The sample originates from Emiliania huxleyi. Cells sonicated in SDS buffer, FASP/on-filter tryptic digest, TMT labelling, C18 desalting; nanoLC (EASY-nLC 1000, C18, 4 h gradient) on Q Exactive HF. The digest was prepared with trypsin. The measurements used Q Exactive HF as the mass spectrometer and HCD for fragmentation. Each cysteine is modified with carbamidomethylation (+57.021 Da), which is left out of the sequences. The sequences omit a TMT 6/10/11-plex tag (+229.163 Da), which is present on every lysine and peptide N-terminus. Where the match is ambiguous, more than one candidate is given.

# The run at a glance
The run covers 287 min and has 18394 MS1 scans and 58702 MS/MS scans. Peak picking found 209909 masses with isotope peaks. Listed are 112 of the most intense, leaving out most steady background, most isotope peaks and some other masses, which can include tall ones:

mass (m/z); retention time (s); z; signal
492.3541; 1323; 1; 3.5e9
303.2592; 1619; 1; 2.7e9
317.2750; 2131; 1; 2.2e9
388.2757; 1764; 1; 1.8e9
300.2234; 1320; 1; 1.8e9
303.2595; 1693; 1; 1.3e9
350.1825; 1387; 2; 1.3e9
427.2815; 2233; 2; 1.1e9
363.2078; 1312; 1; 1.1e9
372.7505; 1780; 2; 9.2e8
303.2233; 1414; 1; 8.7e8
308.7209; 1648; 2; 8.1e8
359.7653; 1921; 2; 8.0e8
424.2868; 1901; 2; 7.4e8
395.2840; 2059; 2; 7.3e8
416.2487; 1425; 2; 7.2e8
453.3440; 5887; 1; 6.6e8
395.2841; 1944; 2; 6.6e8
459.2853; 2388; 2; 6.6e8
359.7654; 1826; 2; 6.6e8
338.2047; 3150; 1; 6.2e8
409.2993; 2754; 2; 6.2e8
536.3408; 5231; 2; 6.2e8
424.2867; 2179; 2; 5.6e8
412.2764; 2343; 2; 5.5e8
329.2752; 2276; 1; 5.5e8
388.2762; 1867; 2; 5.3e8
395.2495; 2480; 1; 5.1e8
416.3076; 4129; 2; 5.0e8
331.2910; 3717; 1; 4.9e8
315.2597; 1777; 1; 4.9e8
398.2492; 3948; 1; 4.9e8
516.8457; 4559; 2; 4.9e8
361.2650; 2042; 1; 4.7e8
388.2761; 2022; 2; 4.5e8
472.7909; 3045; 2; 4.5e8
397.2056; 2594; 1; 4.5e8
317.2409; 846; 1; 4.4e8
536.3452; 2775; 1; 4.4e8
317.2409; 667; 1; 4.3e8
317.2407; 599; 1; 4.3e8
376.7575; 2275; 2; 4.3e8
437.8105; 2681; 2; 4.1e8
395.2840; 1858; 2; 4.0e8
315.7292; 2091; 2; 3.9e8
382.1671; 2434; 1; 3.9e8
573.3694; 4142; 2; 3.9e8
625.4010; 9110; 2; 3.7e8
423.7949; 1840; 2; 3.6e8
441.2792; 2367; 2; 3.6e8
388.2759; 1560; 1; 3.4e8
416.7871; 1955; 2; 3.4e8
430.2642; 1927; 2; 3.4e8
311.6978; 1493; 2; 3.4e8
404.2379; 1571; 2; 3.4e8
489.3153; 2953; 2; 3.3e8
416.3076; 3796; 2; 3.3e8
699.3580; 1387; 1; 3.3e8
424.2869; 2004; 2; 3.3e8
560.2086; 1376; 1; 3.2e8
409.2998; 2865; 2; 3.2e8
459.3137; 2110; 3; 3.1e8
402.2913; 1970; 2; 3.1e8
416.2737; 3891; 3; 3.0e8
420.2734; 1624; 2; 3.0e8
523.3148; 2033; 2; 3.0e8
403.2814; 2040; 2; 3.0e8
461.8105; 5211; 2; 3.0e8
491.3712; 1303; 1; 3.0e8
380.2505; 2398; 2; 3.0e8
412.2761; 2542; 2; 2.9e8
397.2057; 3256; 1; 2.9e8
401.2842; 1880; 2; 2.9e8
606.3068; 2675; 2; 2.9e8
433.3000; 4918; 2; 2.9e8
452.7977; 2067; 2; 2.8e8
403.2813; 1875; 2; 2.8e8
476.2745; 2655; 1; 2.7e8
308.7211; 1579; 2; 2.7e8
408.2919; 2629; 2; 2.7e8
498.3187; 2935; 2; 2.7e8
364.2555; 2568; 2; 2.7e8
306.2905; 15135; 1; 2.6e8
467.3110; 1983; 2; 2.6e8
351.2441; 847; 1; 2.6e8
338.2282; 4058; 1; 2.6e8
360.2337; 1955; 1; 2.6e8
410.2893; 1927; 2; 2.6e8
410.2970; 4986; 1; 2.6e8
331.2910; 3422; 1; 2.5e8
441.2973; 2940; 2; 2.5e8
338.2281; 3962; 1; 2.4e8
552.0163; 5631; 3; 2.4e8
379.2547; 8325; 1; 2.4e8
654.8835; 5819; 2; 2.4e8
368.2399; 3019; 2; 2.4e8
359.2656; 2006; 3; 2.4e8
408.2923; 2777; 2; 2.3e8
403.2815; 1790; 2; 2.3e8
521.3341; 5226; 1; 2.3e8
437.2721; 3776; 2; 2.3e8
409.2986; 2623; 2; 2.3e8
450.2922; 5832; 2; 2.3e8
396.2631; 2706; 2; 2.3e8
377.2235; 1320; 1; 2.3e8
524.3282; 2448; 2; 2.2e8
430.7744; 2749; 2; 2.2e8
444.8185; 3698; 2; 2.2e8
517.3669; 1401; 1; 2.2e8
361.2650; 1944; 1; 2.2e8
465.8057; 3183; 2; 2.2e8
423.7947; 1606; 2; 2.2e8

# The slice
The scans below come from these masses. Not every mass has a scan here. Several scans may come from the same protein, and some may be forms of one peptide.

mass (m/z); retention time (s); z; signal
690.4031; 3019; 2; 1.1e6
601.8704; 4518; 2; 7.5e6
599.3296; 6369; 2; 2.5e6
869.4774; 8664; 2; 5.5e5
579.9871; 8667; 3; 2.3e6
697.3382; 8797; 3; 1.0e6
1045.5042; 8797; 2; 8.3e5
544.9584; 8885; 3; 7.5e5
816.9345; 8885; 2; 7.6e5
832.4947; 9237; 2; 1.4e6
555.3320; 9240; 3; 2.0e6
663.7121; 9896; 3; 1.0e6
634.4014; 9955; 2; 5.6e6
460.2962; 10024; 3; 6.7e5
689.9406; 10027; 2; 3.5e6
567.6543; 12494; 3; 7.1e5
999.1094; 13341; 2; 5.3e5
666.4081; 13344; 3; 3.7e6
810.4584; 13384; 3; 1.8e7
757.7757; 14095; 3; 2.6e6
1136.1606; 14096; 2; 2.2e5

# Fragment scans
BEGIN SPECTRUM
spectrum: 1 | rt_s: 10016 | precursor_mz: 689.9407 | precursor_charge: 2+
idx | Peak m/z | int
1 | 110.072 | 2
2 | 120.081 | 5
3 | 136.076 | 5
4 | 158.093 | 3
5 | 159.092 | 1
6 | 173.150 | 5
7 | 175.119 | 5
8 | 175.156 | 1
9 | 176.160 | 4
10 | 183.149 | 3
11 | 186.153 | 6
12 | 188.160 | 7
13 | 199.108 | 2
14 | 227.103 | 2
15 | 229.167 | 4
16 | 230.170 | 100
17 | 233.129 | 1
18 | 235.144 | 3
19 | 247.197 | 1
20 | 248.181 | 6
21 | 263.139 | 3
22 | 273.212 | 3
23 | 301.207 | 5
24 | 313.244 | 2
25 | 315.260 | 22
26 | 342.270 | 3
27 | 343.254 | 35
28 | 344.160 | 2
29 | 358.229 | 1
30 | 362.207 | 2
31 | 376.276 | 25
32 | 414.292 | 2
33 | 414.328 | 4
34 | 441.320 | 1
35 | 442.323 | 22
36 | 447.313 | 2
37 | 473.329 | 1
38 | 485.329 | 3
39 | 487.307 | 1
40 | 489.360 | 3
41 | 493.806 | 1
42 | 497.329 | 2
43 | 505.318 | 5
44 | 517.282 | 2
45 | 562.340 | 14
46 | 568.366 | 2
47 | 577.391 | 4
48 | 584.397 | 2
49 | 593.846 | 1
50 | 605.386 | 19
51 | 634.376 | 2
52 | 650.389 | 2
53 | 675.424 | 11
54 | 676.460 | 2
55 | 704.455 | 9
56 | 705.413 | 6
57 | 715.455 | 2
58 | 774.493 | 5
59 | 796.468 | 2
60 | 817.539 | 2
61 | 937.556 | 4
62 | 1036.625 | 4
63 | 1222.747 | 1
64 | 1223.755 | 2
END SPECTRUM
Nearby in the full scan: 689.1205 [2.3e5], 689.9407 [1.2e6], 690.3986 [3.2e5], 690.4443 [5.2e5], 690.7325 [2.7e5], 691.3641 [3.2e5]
Candidate peptides:
  IVYVLGEK (confidence 99%)
Source protein: GMP synthase (glutamine-hydrolyzing) (EHUX00137_LOCUS37550, A0A7S3TFC0)
Peak identities:
ion	m/z
cleaved tag	230.170
b1	343.254
y1	376.276
b2	442.323
a1	315.260
b3	605.386
y3	562.340
y4	675.424
b4	704.455
immonium Y	136.076
y2	505.318
y5	774.493
y6	937.556
a2	414.328
y7	1036.625
a3	577.391
int. VY	263.139
int. VY-CO	235.144
b5	817.539
a4	676.460
int. VYV	362.207
y2-H2O	487.307

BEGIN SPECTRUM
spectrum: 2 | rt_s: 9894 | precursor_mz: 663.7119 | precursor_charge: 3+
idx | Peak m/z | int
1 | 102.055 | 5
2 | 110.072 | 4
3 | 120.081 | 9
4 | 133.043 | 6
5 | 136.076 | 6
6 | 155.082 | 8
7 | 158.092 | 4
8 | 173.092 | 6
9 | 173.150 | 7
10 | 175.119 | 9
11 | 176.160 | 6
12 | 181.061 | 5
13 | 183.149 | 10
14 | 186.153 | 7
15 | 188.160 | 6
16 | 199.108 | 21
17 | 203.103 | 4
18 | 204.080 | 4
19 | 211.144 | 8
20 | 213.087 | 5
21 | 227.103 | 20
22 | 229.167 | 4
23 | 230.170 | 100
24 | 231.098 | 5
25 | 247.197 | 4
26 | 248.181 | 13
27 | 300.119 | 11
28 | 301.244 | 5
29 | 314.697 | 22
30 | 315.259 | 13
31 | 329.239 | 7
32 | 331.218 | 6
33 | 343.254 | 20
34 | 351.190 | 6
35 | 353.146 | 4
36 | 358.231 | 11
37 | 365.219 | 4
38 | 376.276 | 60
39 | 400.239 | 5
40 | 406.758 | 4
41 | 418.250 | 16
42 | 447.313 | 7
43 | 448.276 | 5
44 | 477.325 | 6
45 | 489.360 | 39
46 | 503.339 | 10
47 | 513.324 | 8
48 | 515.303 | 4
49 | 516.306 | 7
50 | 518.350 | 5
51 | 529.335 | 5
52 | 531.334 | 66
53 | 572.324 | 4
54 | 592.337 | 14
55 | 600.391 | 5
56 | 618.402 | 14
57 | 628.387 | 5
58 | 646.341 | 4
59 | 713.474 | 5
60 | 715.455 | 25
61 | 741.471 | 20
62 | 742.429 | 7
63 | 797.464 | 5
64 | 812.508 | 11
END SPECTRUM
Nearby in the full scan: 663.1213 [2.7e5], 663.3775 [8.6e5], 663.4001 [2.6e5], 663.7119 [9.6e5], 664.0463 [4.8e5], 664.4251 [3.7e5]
Candidate peptides:
  TSLPLATECAPELK picked at isotope +1 (confidence 99%)
Source protein: GMP synthase (glutamine-hydrolyzing) (EHUX00137_LOCUS37550, A0A7S3TFC0)
Peak identities:
ion	m/z
cleaved tag	230.170
b3	531.334
y1	376.276
y2	489.360
y4	715.455
b5	741.471
b2	418.250
y3	618.402
b6	812.508
y4++	358.231
a3	503.339
b3-H2O	513.324
immonium C(cam)	133.043
b1	331.218
immonium E	102.055
b4	628.387
y3-H2O	600.391
b2-H2O	400.239
a5	713.474

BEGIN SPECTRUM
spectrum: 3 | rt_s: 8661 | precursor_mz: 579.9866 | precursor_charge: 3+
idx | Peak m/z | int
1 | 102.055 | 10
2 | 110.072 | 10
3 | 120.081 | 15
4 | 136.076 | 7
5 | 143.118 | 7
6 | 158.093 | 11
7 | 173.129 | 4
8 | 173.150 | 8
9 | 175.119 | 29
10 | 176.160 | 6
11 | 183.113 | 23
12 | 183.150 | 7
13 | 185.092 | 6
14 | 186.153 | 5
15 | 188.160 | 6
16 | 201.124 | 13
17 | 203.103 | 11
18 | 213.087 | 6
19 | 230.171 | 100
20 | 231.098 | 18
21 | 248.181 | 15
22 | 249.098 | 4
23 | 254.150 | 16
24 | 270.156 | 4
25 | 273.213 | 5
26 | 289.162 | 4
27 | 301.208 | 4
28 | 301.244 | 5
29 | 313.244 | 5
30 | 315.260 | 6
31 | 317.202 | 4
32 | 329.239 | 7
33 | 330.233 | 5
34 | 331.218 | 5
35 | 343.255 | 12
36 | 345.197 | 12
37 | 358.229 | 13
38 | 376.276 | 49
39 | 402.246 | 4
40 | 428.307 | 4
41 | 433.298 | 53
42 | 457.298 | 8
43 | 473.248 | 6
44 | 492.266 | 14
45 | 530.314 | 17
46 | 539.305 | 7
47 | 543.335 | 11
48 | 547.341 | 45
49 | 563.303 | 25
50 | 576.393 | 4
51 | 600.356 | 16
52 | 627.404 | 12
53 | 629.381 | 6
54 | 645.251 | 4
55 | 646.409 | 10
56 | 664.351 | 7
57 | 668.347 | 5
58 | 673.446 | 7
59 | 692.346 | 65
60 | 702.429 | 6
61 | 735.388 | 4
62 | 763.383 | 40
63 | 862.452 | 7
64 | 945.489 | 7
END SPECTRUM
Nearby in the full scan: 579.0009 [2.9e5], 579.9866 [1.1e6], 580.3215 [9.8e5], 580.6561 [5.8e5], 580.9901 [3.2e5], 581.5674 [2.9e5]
Candidate peptides:
  DFAEAVTEVNGK (confidence 99%)
Source protein: GMP synthase (glutamine-hydrolyzing) (EHUX00137_LOCUS37550, A0A7S3TFC0)
Peak identities:
ion	m/z
cleaved tag	230.171
b4	692.346
y2	433.298
y1	376.276
y3	547.341
b5	763.383
b3	563.303
int. VT-H2O	183.113
int. TE	231.098
y3-NH3	530.314
immonium F	120.081
b2	492.266
int. VT	201.124
b1	345.197
int. TE-CO	203.103
y4	646.409
immonium E	102.055
a4	664.351
b7-H2O	945.489
b6	862.452
int. TE-H2O	213.087
y4-NH3	629.381
a5	735.388
int. VT-CO	173.129
a1	317.202

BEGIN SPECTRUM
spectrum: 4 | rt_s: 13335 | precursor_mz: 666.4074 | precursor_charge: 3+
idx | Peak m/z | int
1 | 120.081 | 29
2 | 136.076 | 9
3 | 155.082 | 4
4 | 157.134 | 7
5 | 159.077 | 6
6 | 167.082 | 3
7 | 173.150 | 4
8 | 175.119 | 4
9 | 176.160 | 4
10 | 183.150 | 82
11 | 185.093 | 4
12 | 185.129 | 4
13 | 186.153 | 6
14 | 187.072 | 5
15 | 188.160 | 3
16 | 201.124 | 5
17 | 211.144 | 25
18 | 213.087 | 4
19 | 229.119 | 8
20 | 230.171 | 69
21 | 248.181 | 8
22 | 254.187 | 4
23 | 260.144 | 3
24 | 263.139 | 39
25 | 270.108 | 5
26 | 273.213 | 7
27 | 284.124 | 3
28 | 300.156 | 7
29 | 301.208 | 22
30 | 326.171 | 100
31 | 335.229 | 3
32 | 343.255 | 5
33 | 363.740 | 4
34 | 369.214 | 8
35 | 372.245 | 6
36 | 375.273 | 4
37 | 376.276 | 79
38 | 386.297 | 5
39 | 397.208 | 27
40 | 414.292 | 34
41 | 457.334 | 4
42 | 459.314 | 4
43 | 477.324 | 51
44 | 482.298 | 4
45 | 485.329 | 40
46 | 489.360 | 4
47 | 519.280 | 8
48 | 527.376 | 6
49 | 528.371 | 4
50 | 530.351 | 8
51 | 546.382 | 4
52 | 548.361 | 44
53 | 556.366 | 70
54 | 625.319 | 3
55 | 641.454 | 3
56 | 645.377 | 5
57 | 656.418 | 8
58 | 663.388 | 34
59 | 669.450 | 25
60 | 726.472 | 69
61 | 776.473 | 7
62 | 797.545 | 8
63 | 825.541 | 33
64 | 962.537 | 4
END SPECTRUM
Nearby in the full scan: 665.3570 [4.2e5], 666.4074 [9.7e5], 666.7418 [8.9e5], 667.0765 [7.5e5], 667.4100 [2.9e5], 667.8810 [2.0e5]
Candidate peptides:
  ALAALGVPIDALDATK (confidence 99%)
Source protein: GMP synthase (glutamine-hydrolyzing) (EHUX00137_LOCUS37550, A0A7S3TFC0)
Peak identities:
ion	m/z
int. PID	326.171
int. PI-CO	183.150
y1	376.276
b4	556.366
cleaved tag	230.171
b6	726.472
y2	477.324
y3	548.361
b3	485.329
b2	414.292
y4	663.388
b7	825.541
int. PIDA	397.208
int. PI	211.144
b5	669.450
b1	301.208
a7	797.545
int. ID	229.119
y3-H2O	530.351
int. IDA	300.156
y5	776.473
a1	273.213
int. LA-CO	157.134
int. DA-CO	159.077
int. DA	187.072
a2	386.297
y4-H2O	645.377
int. ID-CO	201.124
y7	962.537
a4	528.371
a3	457.334
int. LA	185.129
y2-H2O	459.314
a5	641.454
int. PIDALD	625.319

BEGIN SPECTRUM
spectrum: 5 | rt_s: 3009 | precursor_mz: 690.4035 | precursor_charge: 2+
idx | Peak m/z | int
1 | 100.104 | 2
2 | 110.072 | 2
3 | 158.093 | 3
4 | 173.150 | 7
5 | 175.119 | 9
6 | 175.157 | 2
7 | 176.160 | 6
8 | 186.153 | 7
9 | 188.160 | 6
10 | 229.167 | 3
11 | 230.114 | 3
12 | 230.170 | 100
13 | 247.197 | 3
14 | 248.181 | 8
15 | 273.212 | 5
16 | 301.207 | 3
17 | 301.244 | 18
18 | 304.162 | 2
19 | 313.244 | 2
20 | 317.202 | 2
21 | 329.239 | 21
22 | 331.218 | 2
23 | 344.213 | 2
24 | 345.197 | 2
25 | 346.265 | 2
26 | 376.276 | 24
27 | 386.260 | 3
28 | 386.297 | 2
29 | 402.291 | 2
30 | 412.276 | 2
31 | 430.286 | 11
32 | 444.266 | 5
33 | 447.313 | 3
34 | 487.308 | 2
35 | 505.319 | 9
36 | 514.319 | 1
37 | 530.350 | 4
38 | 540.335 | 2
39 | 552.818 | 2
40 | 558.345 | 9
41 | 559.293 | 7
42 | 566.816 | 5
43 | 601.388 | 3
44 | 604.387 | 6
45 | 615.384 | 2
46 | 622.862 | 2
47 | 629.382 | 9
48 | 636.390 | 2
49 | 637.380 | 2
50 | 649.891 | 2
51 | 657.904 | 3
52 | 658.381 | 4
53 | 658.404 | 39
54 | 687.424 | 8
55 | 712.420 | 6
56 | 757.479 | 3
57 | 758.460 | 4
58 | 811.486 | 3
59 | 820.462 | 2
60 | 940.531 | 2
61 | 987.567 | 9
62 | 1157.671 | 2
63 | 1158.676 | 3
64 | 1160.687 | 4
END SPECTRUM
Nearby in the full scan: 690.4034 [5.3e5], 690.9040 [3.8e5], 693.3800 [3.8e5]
Candidate peptides:
  VTQAM(ox)VEK (confidence 95%)
Source protein: GMP synthase (glutamine-hydrolyzing) (EHUX00137_LOCUS37550, A0A7S3TFC0)
Peak identities:
ion	m/z
cleaved tag	230.170
parent-CH4SO++	658.404
y1	376.276
b1	329.239
a1	301.244
b2	430.286
b3	558.345
y2	505.319
y7-CH4SO	987.567
b4	629.382
y4-CH4SO	687.424
b5-CH4SO	712.420
y3	604.387
y5-CH4SO	758.460
a3	530.350
b6-CH4SO	811.486
a4	601.388
b7-CH4SO	940.531
y2-H2O	487.308
b3-H2O	540.335
b2-H2O	412.276
a2	402.291

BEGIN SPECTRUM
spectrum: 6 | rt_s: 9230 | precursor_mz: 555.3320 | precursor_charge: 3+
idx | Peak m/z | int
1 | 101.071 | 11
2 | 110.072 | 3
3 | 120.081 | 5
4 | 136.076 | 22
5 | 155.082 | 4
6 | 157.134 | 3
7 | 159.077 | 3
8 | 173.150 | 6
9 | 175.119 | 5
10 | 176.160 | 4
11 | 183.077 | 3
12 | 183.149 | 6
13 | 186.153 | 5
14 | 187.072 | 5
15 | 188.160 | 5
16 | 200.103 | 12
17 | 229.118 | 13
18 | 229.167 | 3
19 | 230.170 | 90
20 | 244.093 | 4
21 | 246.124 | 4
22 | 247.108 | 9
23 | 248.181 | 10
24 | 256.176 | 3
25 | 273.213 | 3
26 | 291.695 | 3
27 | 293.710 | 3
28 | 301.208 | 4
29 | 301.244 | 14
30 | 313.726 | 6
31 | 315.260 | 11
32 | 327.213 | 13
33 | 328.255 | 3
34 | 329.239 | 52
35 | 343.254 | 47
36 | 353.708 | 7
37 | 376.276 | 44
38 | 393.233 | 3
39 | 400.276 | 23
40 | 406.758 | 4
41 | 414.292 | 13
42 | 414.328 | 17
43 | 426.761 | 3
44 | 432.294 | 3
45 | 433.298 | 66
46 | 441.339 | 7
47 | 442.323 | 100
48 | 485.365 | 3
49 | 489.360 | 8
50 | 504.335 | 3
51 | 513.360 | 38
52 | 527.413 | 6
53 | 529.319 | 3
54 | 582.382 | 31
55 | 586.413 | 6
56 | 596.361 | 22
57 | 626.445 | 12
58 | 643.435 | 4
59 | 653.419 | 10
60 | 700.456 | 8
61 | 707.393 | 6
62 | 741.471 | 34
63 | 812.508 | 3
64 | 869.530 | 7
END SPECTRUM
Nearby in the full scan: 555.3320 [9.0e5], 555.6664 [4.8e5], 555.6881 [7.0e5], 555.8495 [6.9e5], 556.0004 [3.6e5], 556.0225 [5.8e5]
Candidate peptides:
  VAILDAGAQYGK (confidence 99%)
Source protein: GMP synthase (glutamine-hydrolyzing) (EHUX00137_LOCUS37550, A0A7S3TFC0)
Peak identities:
ion	m/z
cleaved tag	230.170
y2	433.298
b1	329.239
y1	376.276
b3	513.360
b5	741.471
b2	400.276
immonium Y	136.076
y3	596.361
a1	301.244
b4	626.445
int. AGA	200.103
immonium Q	101.071
b7	869.530
y4-NH3	707.393
int. DAG	244.093
a3	485.365
b6	812.508
Probable co-eluting peptide: LAPAAQALGGPIK/3 at m/z 555.69, with b2 414.292, y2 489.360, b4 582.382, y3 586.413, y4 643.435, b5 653.419, y5 700.456

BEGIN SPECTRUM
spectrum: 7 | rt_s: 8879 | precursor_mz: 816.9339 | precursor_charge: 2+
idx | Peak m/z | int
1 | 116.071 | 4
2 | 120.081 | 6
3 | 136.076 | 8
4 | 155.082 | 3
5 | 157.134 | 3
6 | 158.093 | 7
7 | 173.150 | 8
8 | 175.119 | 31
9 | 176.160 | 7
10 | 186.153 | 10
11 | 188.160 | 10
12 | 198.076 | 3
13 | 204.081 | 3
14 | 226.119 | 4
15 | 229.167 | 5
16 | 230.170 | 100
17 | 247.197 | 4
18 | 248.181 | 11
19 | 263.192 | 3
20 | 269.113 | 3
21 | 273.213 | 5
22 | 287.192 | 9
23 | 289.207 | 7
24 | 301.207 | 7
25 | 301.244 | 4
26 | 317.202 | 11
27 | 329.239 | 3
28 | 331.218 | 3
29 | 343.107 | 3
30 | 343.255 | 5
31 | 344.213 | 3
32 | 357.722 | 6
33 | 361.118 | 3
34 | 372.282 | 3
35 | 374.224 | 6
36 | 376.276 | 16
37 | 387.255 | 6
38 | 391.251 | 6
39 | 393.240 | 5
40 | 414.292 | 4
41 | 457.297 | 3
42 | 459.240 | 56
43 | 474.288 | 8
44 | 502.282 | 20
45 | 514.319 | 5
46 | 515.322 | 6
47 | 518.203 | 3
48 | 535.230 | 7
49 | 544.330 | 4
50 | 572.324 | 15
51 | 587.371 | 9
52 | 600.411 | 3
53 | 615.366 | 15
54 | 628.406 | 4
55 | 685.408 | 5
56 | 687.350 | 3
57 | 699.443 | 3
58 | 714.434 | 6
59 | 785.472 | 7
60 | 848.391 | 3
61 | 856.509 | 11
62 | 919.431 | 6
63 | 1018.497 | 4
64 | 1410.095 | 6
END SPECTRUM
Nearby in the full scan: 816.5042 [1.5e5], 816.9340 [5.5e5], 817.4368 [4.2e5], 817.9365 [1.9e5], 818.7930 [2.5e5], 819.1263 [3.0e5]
Candidate peptides:
  SGQIVAAIECAER (confidence 99%)
Source protein: GMP synthase (glutamine-hydrolyzing) (EHUX00137_LOCUS37550, A0A7S3TFC0)
Peak identities:
ion	m/z
cleaved tag	230.170
y1	175.119
b3	502.282
b4	615.366
b1	317.202
b7	856.509
a4	587.371
a3	474.288
y1-NH3	158.093
b6	785.472
y4	535.230
a1	289.207
b2	374.224
b5	714.434
y8	919.431
y9	1018.497
y4-NH3	518.203
int. ECA	361.118
y7	848.391
int. ECA-H2O	343.107

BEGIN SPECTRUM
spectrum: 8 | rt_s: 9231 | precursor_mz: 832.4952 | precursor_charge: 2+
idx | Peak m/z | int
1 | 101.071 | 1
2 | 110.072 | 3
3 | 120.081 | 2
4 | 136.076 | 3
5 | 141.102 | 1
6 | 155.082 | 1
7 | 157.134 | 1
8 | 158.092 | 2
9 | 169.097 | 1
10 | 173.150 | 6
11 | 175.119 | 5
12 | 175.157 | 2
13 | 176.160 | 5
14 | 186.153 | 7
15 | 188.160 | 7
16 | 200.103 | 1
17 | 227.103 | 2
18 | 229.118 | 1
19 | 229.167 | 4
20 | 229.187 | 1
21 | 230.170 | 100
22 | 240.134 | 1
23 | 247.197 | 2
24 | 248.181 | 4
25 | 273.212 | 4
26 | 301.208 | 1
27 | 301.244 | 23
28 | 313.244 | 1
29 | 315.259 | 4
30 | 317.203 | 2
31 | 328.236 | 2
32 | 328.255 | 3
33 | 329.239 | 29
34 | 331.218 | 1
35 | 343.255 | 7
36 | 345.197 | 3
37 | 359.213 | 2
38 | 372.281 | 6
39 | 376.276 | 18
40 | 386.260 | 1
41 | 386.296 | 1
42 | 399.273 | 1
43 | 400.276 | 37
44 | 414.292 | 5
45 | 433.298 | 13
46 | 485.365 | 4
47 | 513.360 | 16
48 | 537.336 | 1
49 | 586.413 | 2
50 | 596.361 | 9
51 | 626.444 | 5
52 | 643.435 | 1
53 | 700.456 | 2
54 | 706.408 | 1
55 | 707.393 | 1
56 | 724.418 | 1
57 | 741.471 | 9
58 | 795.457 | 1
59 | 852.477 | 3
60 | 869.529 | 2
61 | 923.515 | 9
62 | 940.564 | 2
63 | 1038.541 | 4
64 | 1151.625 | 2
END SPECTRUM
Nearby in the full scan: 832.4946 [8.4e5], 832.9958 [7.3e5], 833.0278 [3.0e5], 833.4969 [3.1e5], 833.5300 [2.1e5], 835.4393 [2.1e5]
The same neutral mass as scan 6, at another charge and at about the same time. The peaks in common include scan 6's b2, b3, b4, b5, b7, y1, y2 and y3.
Candidate peptides:
  VAILDAGAQYGK (confidence 99%)
Source protein: GMP synthase (glutamine-hydrolyzing) (EHUX00137_LOCUS37550, A0A7S3TFC0)
Peak identities:
ion	m/z
cleaved tag	230.170
b2	400.276
b1	329.239
a1	301.244
y1	376.276
b3	513.360
y2	433.298
b5	741.471
y3	596.361
y7	923.515
a2	372.281
b4	626.444
a3	485.365
y8	1038.541
immonium Y	136.076
y6	852.477
b7	869.529
b8	940.564
y9	1151.625
y5	795.457
y4-H2O	706.408
immonium Q	101.071
y4-NH3	707.393
int. AQ	200.103
int. LD	229.118
y4	724.418

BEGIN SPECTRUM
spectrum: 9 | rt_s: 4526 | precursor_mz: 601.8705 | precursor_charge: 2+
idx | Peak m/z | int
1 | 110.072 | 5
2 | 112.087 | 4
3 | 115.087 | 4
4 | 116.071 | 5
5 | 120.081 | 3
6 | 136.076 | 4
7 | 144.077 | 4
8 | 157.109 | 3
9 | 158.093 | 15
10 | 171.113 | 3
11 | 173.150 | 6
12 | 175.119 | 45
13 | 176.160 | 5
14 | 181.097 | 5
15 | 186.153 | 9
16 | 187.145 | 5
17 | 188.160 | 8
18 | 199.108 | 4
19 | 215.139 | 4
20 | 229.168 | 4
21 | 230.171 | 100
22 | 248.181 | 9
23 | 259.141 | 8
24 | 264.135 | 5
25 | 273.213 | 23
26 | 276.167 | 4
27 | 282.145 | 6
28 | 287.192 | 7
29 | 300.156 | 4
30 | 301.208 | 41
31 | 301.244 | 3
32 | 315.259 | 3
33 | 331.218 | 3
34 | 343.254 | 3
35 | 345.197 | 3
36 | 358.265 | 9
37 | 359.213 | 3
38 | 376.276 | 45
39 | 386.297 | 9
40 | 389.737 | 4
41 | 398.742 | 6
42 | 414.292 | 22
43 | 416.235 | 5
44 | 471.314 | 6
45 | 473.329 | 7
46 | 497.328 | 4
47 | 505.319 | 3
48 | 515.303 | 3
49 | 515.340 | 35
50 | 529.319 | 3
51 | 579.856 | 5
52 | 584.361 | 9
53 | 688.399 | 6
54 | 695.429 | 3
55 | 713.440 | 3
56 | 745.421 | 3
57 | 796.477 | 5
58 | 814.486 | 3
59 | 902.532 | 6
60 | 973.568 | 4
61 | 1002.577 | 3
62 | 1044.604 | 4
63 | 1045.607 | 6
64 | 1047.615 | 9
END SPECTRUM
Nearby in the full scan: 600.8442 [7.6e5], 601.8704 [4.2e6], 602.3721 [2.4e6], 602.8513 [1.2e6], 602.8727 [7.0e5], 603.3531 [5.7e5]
Candidate peptides:
  AITPTTLTR (confidence 99%)
Source protein: GMP synthase (glutamine-hydrolyzing) (EHUX00137_LOCUS37550, A0A7S3TFC0)
Peak identities:
ion	m/z
cleaved tag	230.171
y1	175.119
b1	301.208
b3	515.340
a1	273.213
b2	414.292
y1-NH3	158.093
a2	386.297
y2-NH3	259.141
int. TPT-H2O	282.145
y8	902.532
y6	688.399
b6-H2O	796.477
immonium R-NH3	112.087
int. TPT	300.156
y2	276.167
b3-H2O	497.328
b5	713.440
b5-H2O	695.429
y1-H2O	157.109
b6	814.486

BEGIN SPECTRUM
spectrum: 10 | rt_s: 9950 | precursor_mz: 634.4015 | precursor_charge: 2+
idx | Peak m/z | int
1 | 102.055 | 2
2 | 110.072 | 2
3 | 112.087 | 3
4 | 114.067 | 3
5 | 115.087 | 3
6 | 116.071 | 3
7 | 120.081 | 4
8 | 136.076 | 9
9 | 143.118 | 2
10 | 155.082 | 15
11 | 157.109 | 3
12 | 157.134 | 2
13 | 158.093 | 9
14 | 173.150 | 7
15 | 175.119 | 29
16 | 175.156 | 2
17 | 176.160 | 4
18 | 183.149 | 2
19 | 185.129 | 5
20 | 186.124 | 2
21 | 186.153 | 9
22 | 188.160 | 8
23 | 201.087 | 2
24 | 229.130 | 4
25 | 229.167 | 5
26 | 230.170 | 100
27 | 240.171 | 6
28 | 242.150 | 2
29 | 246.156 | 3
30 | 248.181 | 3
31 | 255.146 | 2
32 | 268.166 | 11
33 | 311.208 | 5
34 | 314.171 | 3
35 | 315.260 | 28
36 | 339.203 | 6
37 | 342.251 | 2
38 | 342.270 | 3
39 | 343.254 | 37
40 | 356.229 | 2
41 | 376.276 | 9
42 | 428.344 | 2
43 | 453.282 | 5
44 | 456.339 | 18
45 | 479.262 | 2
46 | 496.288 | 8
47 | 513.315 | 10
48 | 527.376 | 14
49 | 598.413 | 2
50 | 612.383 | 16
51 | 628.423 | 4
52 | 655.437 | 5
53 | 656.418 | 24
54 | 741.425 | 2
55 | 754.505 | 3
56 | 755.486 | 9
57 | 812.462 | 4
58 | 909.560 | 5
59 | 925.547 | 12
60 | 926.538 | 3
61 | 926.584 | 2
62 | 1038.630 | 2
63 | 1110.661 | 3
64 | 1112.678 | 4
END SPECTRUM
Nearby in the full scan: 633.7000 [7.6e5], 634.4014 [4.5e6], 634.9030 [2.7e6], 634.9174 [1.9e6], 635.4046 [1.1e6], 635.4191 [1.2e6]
Candidate peptides:
  ILAEVPGIAR (confidence 99%)
Source protein: GMP synthase (glutamine-hydrolyzing) (EHUX00137_LOCUS37550, A0A7S3TFC0)
Peak identities:
ion	m/z
cleaved tag	230.170
b1	343.254
y1	175.119
a1	315.260
b4	656.418
b2	456.339
y6	612.383
int. PG	155.082
b3	527.376
y9	925.547
int. PGI	268.166
y5	513.315
b5	755.486
y1-NH3	158.093
y5-NH3	496.288
int. PGIA	339.203
int. LA	185.129
b7	909.560
y8	812.462
a4	628.423
y2-NH3	229.130
immonium R-NH3	112.087
int. LAE	314.171
y2	246.156
y1-H2O	157.109
int. LA-CO	157.134
a2	428.344
y7	741.425
int. GIA	242.150
immonium E	102.055
int. AE	201.087

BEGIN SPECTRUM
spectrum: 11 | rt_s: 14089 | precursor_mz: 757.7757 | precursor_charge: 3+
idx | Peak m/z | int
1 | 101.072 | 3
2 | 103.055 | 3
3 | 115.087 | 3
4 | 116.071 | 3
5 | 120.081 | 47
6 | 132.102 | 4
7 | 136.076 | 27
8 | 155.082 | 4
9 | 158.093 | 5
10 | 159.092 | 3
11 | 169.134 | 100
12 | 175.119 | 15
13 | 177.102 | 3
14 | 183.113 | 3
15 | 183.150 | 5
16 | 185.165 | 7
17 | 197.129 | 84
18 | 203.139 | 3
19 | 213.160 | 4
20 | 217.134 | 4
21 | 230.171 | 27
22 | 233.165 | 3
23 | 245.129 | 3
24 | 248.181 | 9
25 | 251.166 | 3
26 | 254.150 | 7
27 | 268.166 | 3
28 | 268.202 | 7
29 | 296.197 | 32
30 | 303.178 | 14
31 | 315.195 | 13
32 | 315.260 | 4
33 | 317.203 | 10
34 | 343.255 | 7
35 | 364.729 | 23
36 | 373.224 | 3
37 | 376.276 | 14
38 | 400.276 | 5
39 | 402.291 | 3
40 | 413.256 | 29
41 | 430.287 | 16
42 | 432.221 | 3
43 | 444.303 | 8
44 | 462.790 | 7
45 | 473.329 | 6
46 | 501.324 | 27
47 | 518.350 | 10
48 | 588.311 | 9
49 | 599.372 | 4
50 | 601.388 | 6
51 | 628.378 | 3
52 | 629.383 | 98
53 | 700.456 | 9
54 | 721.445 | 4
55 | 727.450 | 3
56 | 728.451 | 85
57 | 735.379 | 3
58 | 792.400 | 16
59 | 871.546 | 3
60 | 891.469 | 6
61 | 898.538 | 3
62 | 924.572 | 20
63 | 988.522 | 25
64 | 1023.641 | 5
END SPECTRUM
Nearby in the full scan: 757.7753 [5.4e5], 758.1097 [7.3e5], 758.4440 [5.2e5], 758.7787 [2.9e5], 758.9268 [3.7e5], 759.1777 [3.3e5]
Candidate peptides:
  SLAQVPVVLFPVGFGVEGAR (confidence 99%)
Source protein: GMP synthase (glutamine-hydrolyzing) (EHUX00137_LOCUS37550, A0A7S3TFC0)
Peak identities:
ion	m/z
int. VP-CO	169.134
b4	629.383
b5	728.451
int. VP	197.129
immonium F	120.081
int. VPV	296.197
b3	501.324
cleaved tag	230.171
y10	988.522
b7	924.572
y8	792.400
b2	430.287
y1	175.119
y3	303.178
b1	317.203
y6	588.311
a5	700.456
int. PVG	254.150
int. VL-CO	185.165
a3	473.329
a4	601.388
y9	891.469
y1-NH3	158.093
b8	1023.641
int. FP-CO	217.134
int. VL	213.160
int. FP	245.129
immonium Q	101.072
y7	735.379
y4	432.221
a2	402.291

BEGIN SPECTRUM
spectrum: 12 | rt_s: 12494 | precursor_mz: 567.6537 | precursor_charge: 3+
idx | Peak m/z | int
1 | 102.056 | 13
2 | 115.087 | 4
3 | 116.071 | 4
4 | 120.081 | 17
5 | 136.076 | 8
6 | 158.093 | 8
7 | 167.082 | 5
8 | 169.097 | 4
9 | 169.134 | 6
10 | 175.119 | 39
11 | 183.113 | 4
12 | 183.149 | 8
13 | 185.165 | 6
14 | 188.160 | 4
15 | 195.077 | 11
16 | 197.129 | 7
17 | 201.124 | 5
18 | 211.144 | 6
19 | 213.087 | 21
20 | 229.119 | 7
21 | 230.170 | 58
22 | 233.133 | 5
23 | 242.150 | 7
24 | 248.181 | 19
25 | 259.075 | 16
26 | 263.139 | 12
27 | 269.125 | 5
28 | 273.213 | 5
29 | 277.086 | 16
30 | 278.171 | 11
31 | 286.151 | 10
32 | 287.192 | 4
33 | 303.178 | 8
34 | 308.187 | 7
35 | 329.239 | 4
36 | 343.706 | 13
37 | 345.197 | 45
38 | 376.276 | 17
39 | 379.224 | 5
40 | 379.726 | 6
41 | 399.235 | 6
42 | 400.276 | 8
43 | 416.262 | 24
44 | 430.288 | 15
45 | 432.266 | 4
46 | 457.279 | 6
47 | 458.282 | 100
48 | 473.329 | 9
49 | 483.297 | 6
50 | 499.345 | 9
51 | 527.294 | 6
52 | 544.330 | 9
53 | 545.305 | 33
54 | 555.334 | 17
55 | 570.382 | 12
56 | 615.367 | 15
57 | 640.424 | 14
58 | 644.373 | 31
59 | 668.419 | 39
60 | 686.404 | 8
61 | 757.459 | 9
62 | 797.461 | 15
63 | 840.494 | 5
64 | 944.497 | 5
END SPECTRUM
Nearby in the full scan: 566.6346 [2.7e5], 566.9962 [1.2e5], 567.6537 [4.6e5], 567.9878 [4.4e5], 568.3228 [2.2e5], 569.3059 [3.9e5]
Candidate peptides:
  DLPLEM(ox)LVELQR (confidence 99%)
Source protein: GMP synthase (glutamine-hydrolyzing) (EHUX00137_LOCUS37550, A0A7S3TFC0)
Peak identities:
ion	m/z
b2	458.282
cleaved tag	230.170
b1	345.197
b4	668.419
y1	175.119
y4	545.305
y5	644.373
y3	416.262
b3	555.334
int. EM(ox)-H2O	259.075
int. EM(ox)	277.086
a2	430.288
b5	797.461
a4	640.424
immonium E	102.056
y2-NH3	286.151
y6	757.459
y2	303.178
int. LP-CO	183.149
y1-NH3	158.093
int. VE	229.119
int. LQ	242.150
y4-H2O	527.294
y3-NH3	399.235
int. LP	211.144
b6	944.497
int. VE-CO	201.124
y7-CH4SO	840.494

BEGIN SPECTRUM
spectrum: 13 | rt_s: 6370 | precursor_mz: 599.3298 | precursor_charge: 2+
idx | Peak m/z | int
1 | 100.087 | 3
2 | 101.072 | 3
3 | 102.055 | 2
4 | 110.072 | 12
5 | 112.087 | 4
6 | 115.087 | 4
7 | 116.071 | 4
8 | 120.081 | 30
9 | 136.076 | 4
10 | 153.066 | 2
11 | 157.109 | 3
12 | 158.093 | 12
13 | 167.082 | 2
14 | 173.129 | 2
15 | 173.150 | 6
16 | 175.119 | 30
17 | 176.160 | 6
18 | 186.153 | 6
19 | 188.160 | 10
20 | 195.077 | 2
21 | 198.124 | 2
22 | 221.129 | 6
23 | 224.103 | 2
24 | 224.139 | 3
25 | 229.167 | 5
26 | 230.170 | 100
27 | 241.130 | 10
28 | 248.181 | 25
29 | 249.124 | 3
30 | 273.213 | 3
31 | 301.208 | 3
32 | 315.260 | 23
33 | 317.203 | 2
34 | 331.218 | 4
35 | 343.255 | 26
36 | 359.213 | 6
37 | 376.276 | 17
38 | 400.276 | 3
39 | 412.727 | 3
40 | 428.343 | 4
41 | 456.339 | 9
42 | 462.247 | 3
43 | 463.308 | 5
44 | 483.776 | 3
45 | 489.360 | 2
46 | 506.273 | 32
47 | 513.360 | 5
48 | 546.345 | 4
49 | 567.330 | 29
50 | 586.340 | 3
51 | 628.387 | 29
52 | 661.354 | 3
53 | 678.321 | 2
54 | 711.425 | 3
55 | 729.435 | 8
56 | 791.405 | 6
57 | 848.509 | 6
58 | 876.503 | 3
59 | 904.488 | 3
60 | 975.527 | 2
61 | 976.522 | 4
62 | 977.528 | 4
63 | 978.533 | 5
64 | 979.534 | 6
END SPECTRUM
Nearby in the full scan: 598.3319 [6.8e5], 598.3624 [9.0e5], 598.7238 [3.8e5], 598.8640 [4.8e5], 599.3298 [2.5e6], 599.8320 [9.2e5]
Candidate peptides:
  IIGDTFM(ox)R (confidence 90%)
Source protein: GMP synthase (glutamine-hydrolyzing) (EHUX00137_LOCUS37550, A0A7S3TFC0)
Peak identities:
ion	m/z
cleaved tag	230.170
y4-CH4SO	506.273
y1	175.119
immonium F	120.081
parent-CH4SO++	567.330
b4	628.387
b1	343.255
a1	315.260
y1-NH3	158.093
b2	456.339
b5	729.435
y7-CH4SO	791.405
a6	848.509
b3	513.360
a2	428.343
immonium R-NH3	112.087
b6	876.503
b5-H2O	711.425
y1-H2O	157.109
y6-CH4SO	678.321

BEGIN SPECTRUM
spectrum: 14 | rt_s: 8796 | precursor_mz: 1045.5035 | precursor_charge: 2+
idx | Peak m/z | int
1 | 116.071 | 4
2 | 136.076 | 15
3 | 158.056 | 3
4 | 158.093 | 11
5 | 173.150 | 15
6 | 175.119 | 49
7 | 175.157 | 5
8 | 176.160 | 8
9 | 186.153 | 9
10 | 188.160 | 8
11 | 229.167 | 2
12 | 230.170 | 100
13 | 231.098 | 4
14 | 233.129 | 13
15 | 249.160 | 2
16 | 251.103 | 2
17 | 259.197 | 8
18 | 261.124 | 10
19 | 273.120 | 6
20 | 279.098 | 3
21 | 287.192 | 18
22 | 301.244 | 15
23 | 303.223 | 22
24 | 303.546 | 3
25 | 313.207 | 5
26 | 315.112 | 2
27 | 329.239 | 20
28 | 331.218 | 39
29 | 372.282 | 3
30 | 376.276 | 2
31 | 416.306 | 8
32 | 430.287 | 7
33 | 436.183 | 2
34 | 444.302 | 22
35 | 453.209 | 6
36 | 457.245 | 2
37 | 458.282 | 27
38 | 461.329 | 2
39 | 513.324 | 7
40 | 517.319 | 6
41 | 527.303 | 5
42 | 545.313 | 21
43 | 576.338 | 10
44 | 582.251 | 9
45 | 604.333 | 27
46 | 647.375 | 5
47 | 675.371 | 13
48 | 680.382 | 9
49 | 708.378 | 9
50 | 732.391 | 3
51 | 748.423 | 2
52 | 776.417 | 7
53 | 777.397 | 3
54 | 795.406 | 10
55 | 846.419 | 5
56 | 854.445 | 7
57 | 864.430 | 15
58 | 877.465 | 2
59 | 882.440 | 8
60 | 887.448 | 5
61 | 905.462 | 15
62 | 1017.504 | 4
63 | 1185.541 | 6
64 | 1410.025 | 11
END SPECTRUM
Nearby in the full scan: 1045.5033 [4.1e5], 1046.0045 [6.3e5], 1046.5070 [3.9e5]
Candidate peptides:
  TLCATEPYLTEEYDR (confidence 99%)
Source protein: GMP synthase (glutamine-hydrolyzing) (EHUX00137_LOCUS37550, A0A7S3TFC0)
Peak identities:
ion	m/z
cleaved tag	230.170
y1	175.119
b1	331.218
b3	604.333
a1	303.223
b2	444.302
immonium Y	136.076
b6	905.462
b4	675.371
y1-NH3	158.093
a3	576.338
y4	582.251
a2	416.306
b5	776.417
y9	1185.541
y3	453.209
y2-NH3	273.120
a4	647.375
b6-H2O	887.448
y3-NH3	436.183
a5	748.423
a6	877.465

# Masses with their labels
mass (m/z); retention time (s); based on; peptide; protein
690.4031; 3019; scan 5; VTQAM(ox)VEK; GMP synthase (glutamine-hydrolyzing) (A0A7S3TFC0)
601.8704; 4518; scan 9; AITPTTLTR; GMP synthase (glutamine-hydrolyzing) (A0A7S3TFC0)
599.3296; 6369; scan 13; IIGDTFM(ox)R; GMP synthase (glutamine-hydrolyzing) (A0A7S3TFC0)
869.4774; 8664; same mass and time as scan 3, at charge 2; DFAEAVTEVNGK; GMP synthase (glutamine-hydrolyzing) (A0A7S3TFC0)
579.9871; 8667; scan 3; DFAEAVTEVNGK; GMP synthase (glutamine-hydrolyzing) (A0A7S3TFC0)
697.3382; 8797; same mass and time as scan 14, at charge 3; TLCATEPYLTEEYDR; GMP synthase (glutamine-hydrolyzing) (A0A7S3TFC0)
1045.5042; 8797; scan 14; TLCATEPYLTEEYDR; GMP synthase (glutamine-hydrolyzing) (A0A7S3TFC0)
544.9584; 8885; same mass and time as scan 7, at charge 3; SGQIVAAIECAER; GMP synthase (glutamine-hydrolyzing) (A0A7S3TFC0)
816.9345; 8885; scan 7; SGQIVAAIECAER; GMP synthase (glutamine-hydrolyzing) (A0A7S3TFC0)
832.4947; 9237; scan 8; VAILDAGAQYGK; GMP synthase (glutamine-hydrolyzing) (A0A7S3TFC0)
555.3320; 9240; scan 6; VAILDAGAQYGK; GMP synthase (glutamine-hydrolyzing) (A0A7S3TFC0)
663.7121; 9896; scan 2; TSLPLATECAPELK picked at isotope +1; GMP synthase (glutamine-hydrolyzing) (A0A7S3TFC0)
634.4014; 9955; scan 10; ILAEVPGIAR; GMP synthase (glutamine-hydrolyzing) (A0A7S3TFC0)
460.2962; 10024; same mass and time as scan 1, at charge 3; IVYVLGEK; GMP synthase (glutamine-hydrolyzing) (A0A7S3TFC0)
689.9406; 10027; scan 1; IVYVLGEK; GMP synthase (glutamine-hydrolyzing) (A0A7S3TFC0)
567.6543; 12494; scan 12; DLPLEM(ox)LVELQR; GMP synthase (glutamine-hydrolyzing) (A0A7S3TFC0)
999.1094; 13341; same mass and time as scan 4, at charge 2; ALAALGVPIDALDATK; GMP synthase (glutamine-hydrolyzing) (A0A7S3TFC0)
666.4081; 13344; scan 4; ALAALGVPIDALDATK; GMP synthase (glutamine-hydrolyzing) (A0A7S3TFC0)
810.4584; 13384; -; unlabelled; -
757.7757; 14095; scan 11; SLAQVPVVLFPVGFGVEGAR; GMP synthase (glutamine-hydrolyzing) (A0A7S3TFC0)
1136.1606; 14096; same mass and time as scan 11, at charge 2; SLAQVPVVLFPVGFGVEGAR; GMP synthase (glutamine-hydrolyzing) (A0A7S3TFC0)

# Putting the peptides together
- Scans 1, 2, 3, 4, 5, 6, 7, 8, 9, 10, 11, 12, 13 and 14: 13 peptides of GMP synthase (glutamine-hydrolyzing) (EHUX00137_LOCUS37550, A0A7S3TFC0). These scans cover residues 28-39, 170-182, 286-327, 330-345, 438-452, 524-531, 538-546, 571-590, 613-624 and 626-635 of its 651 residues.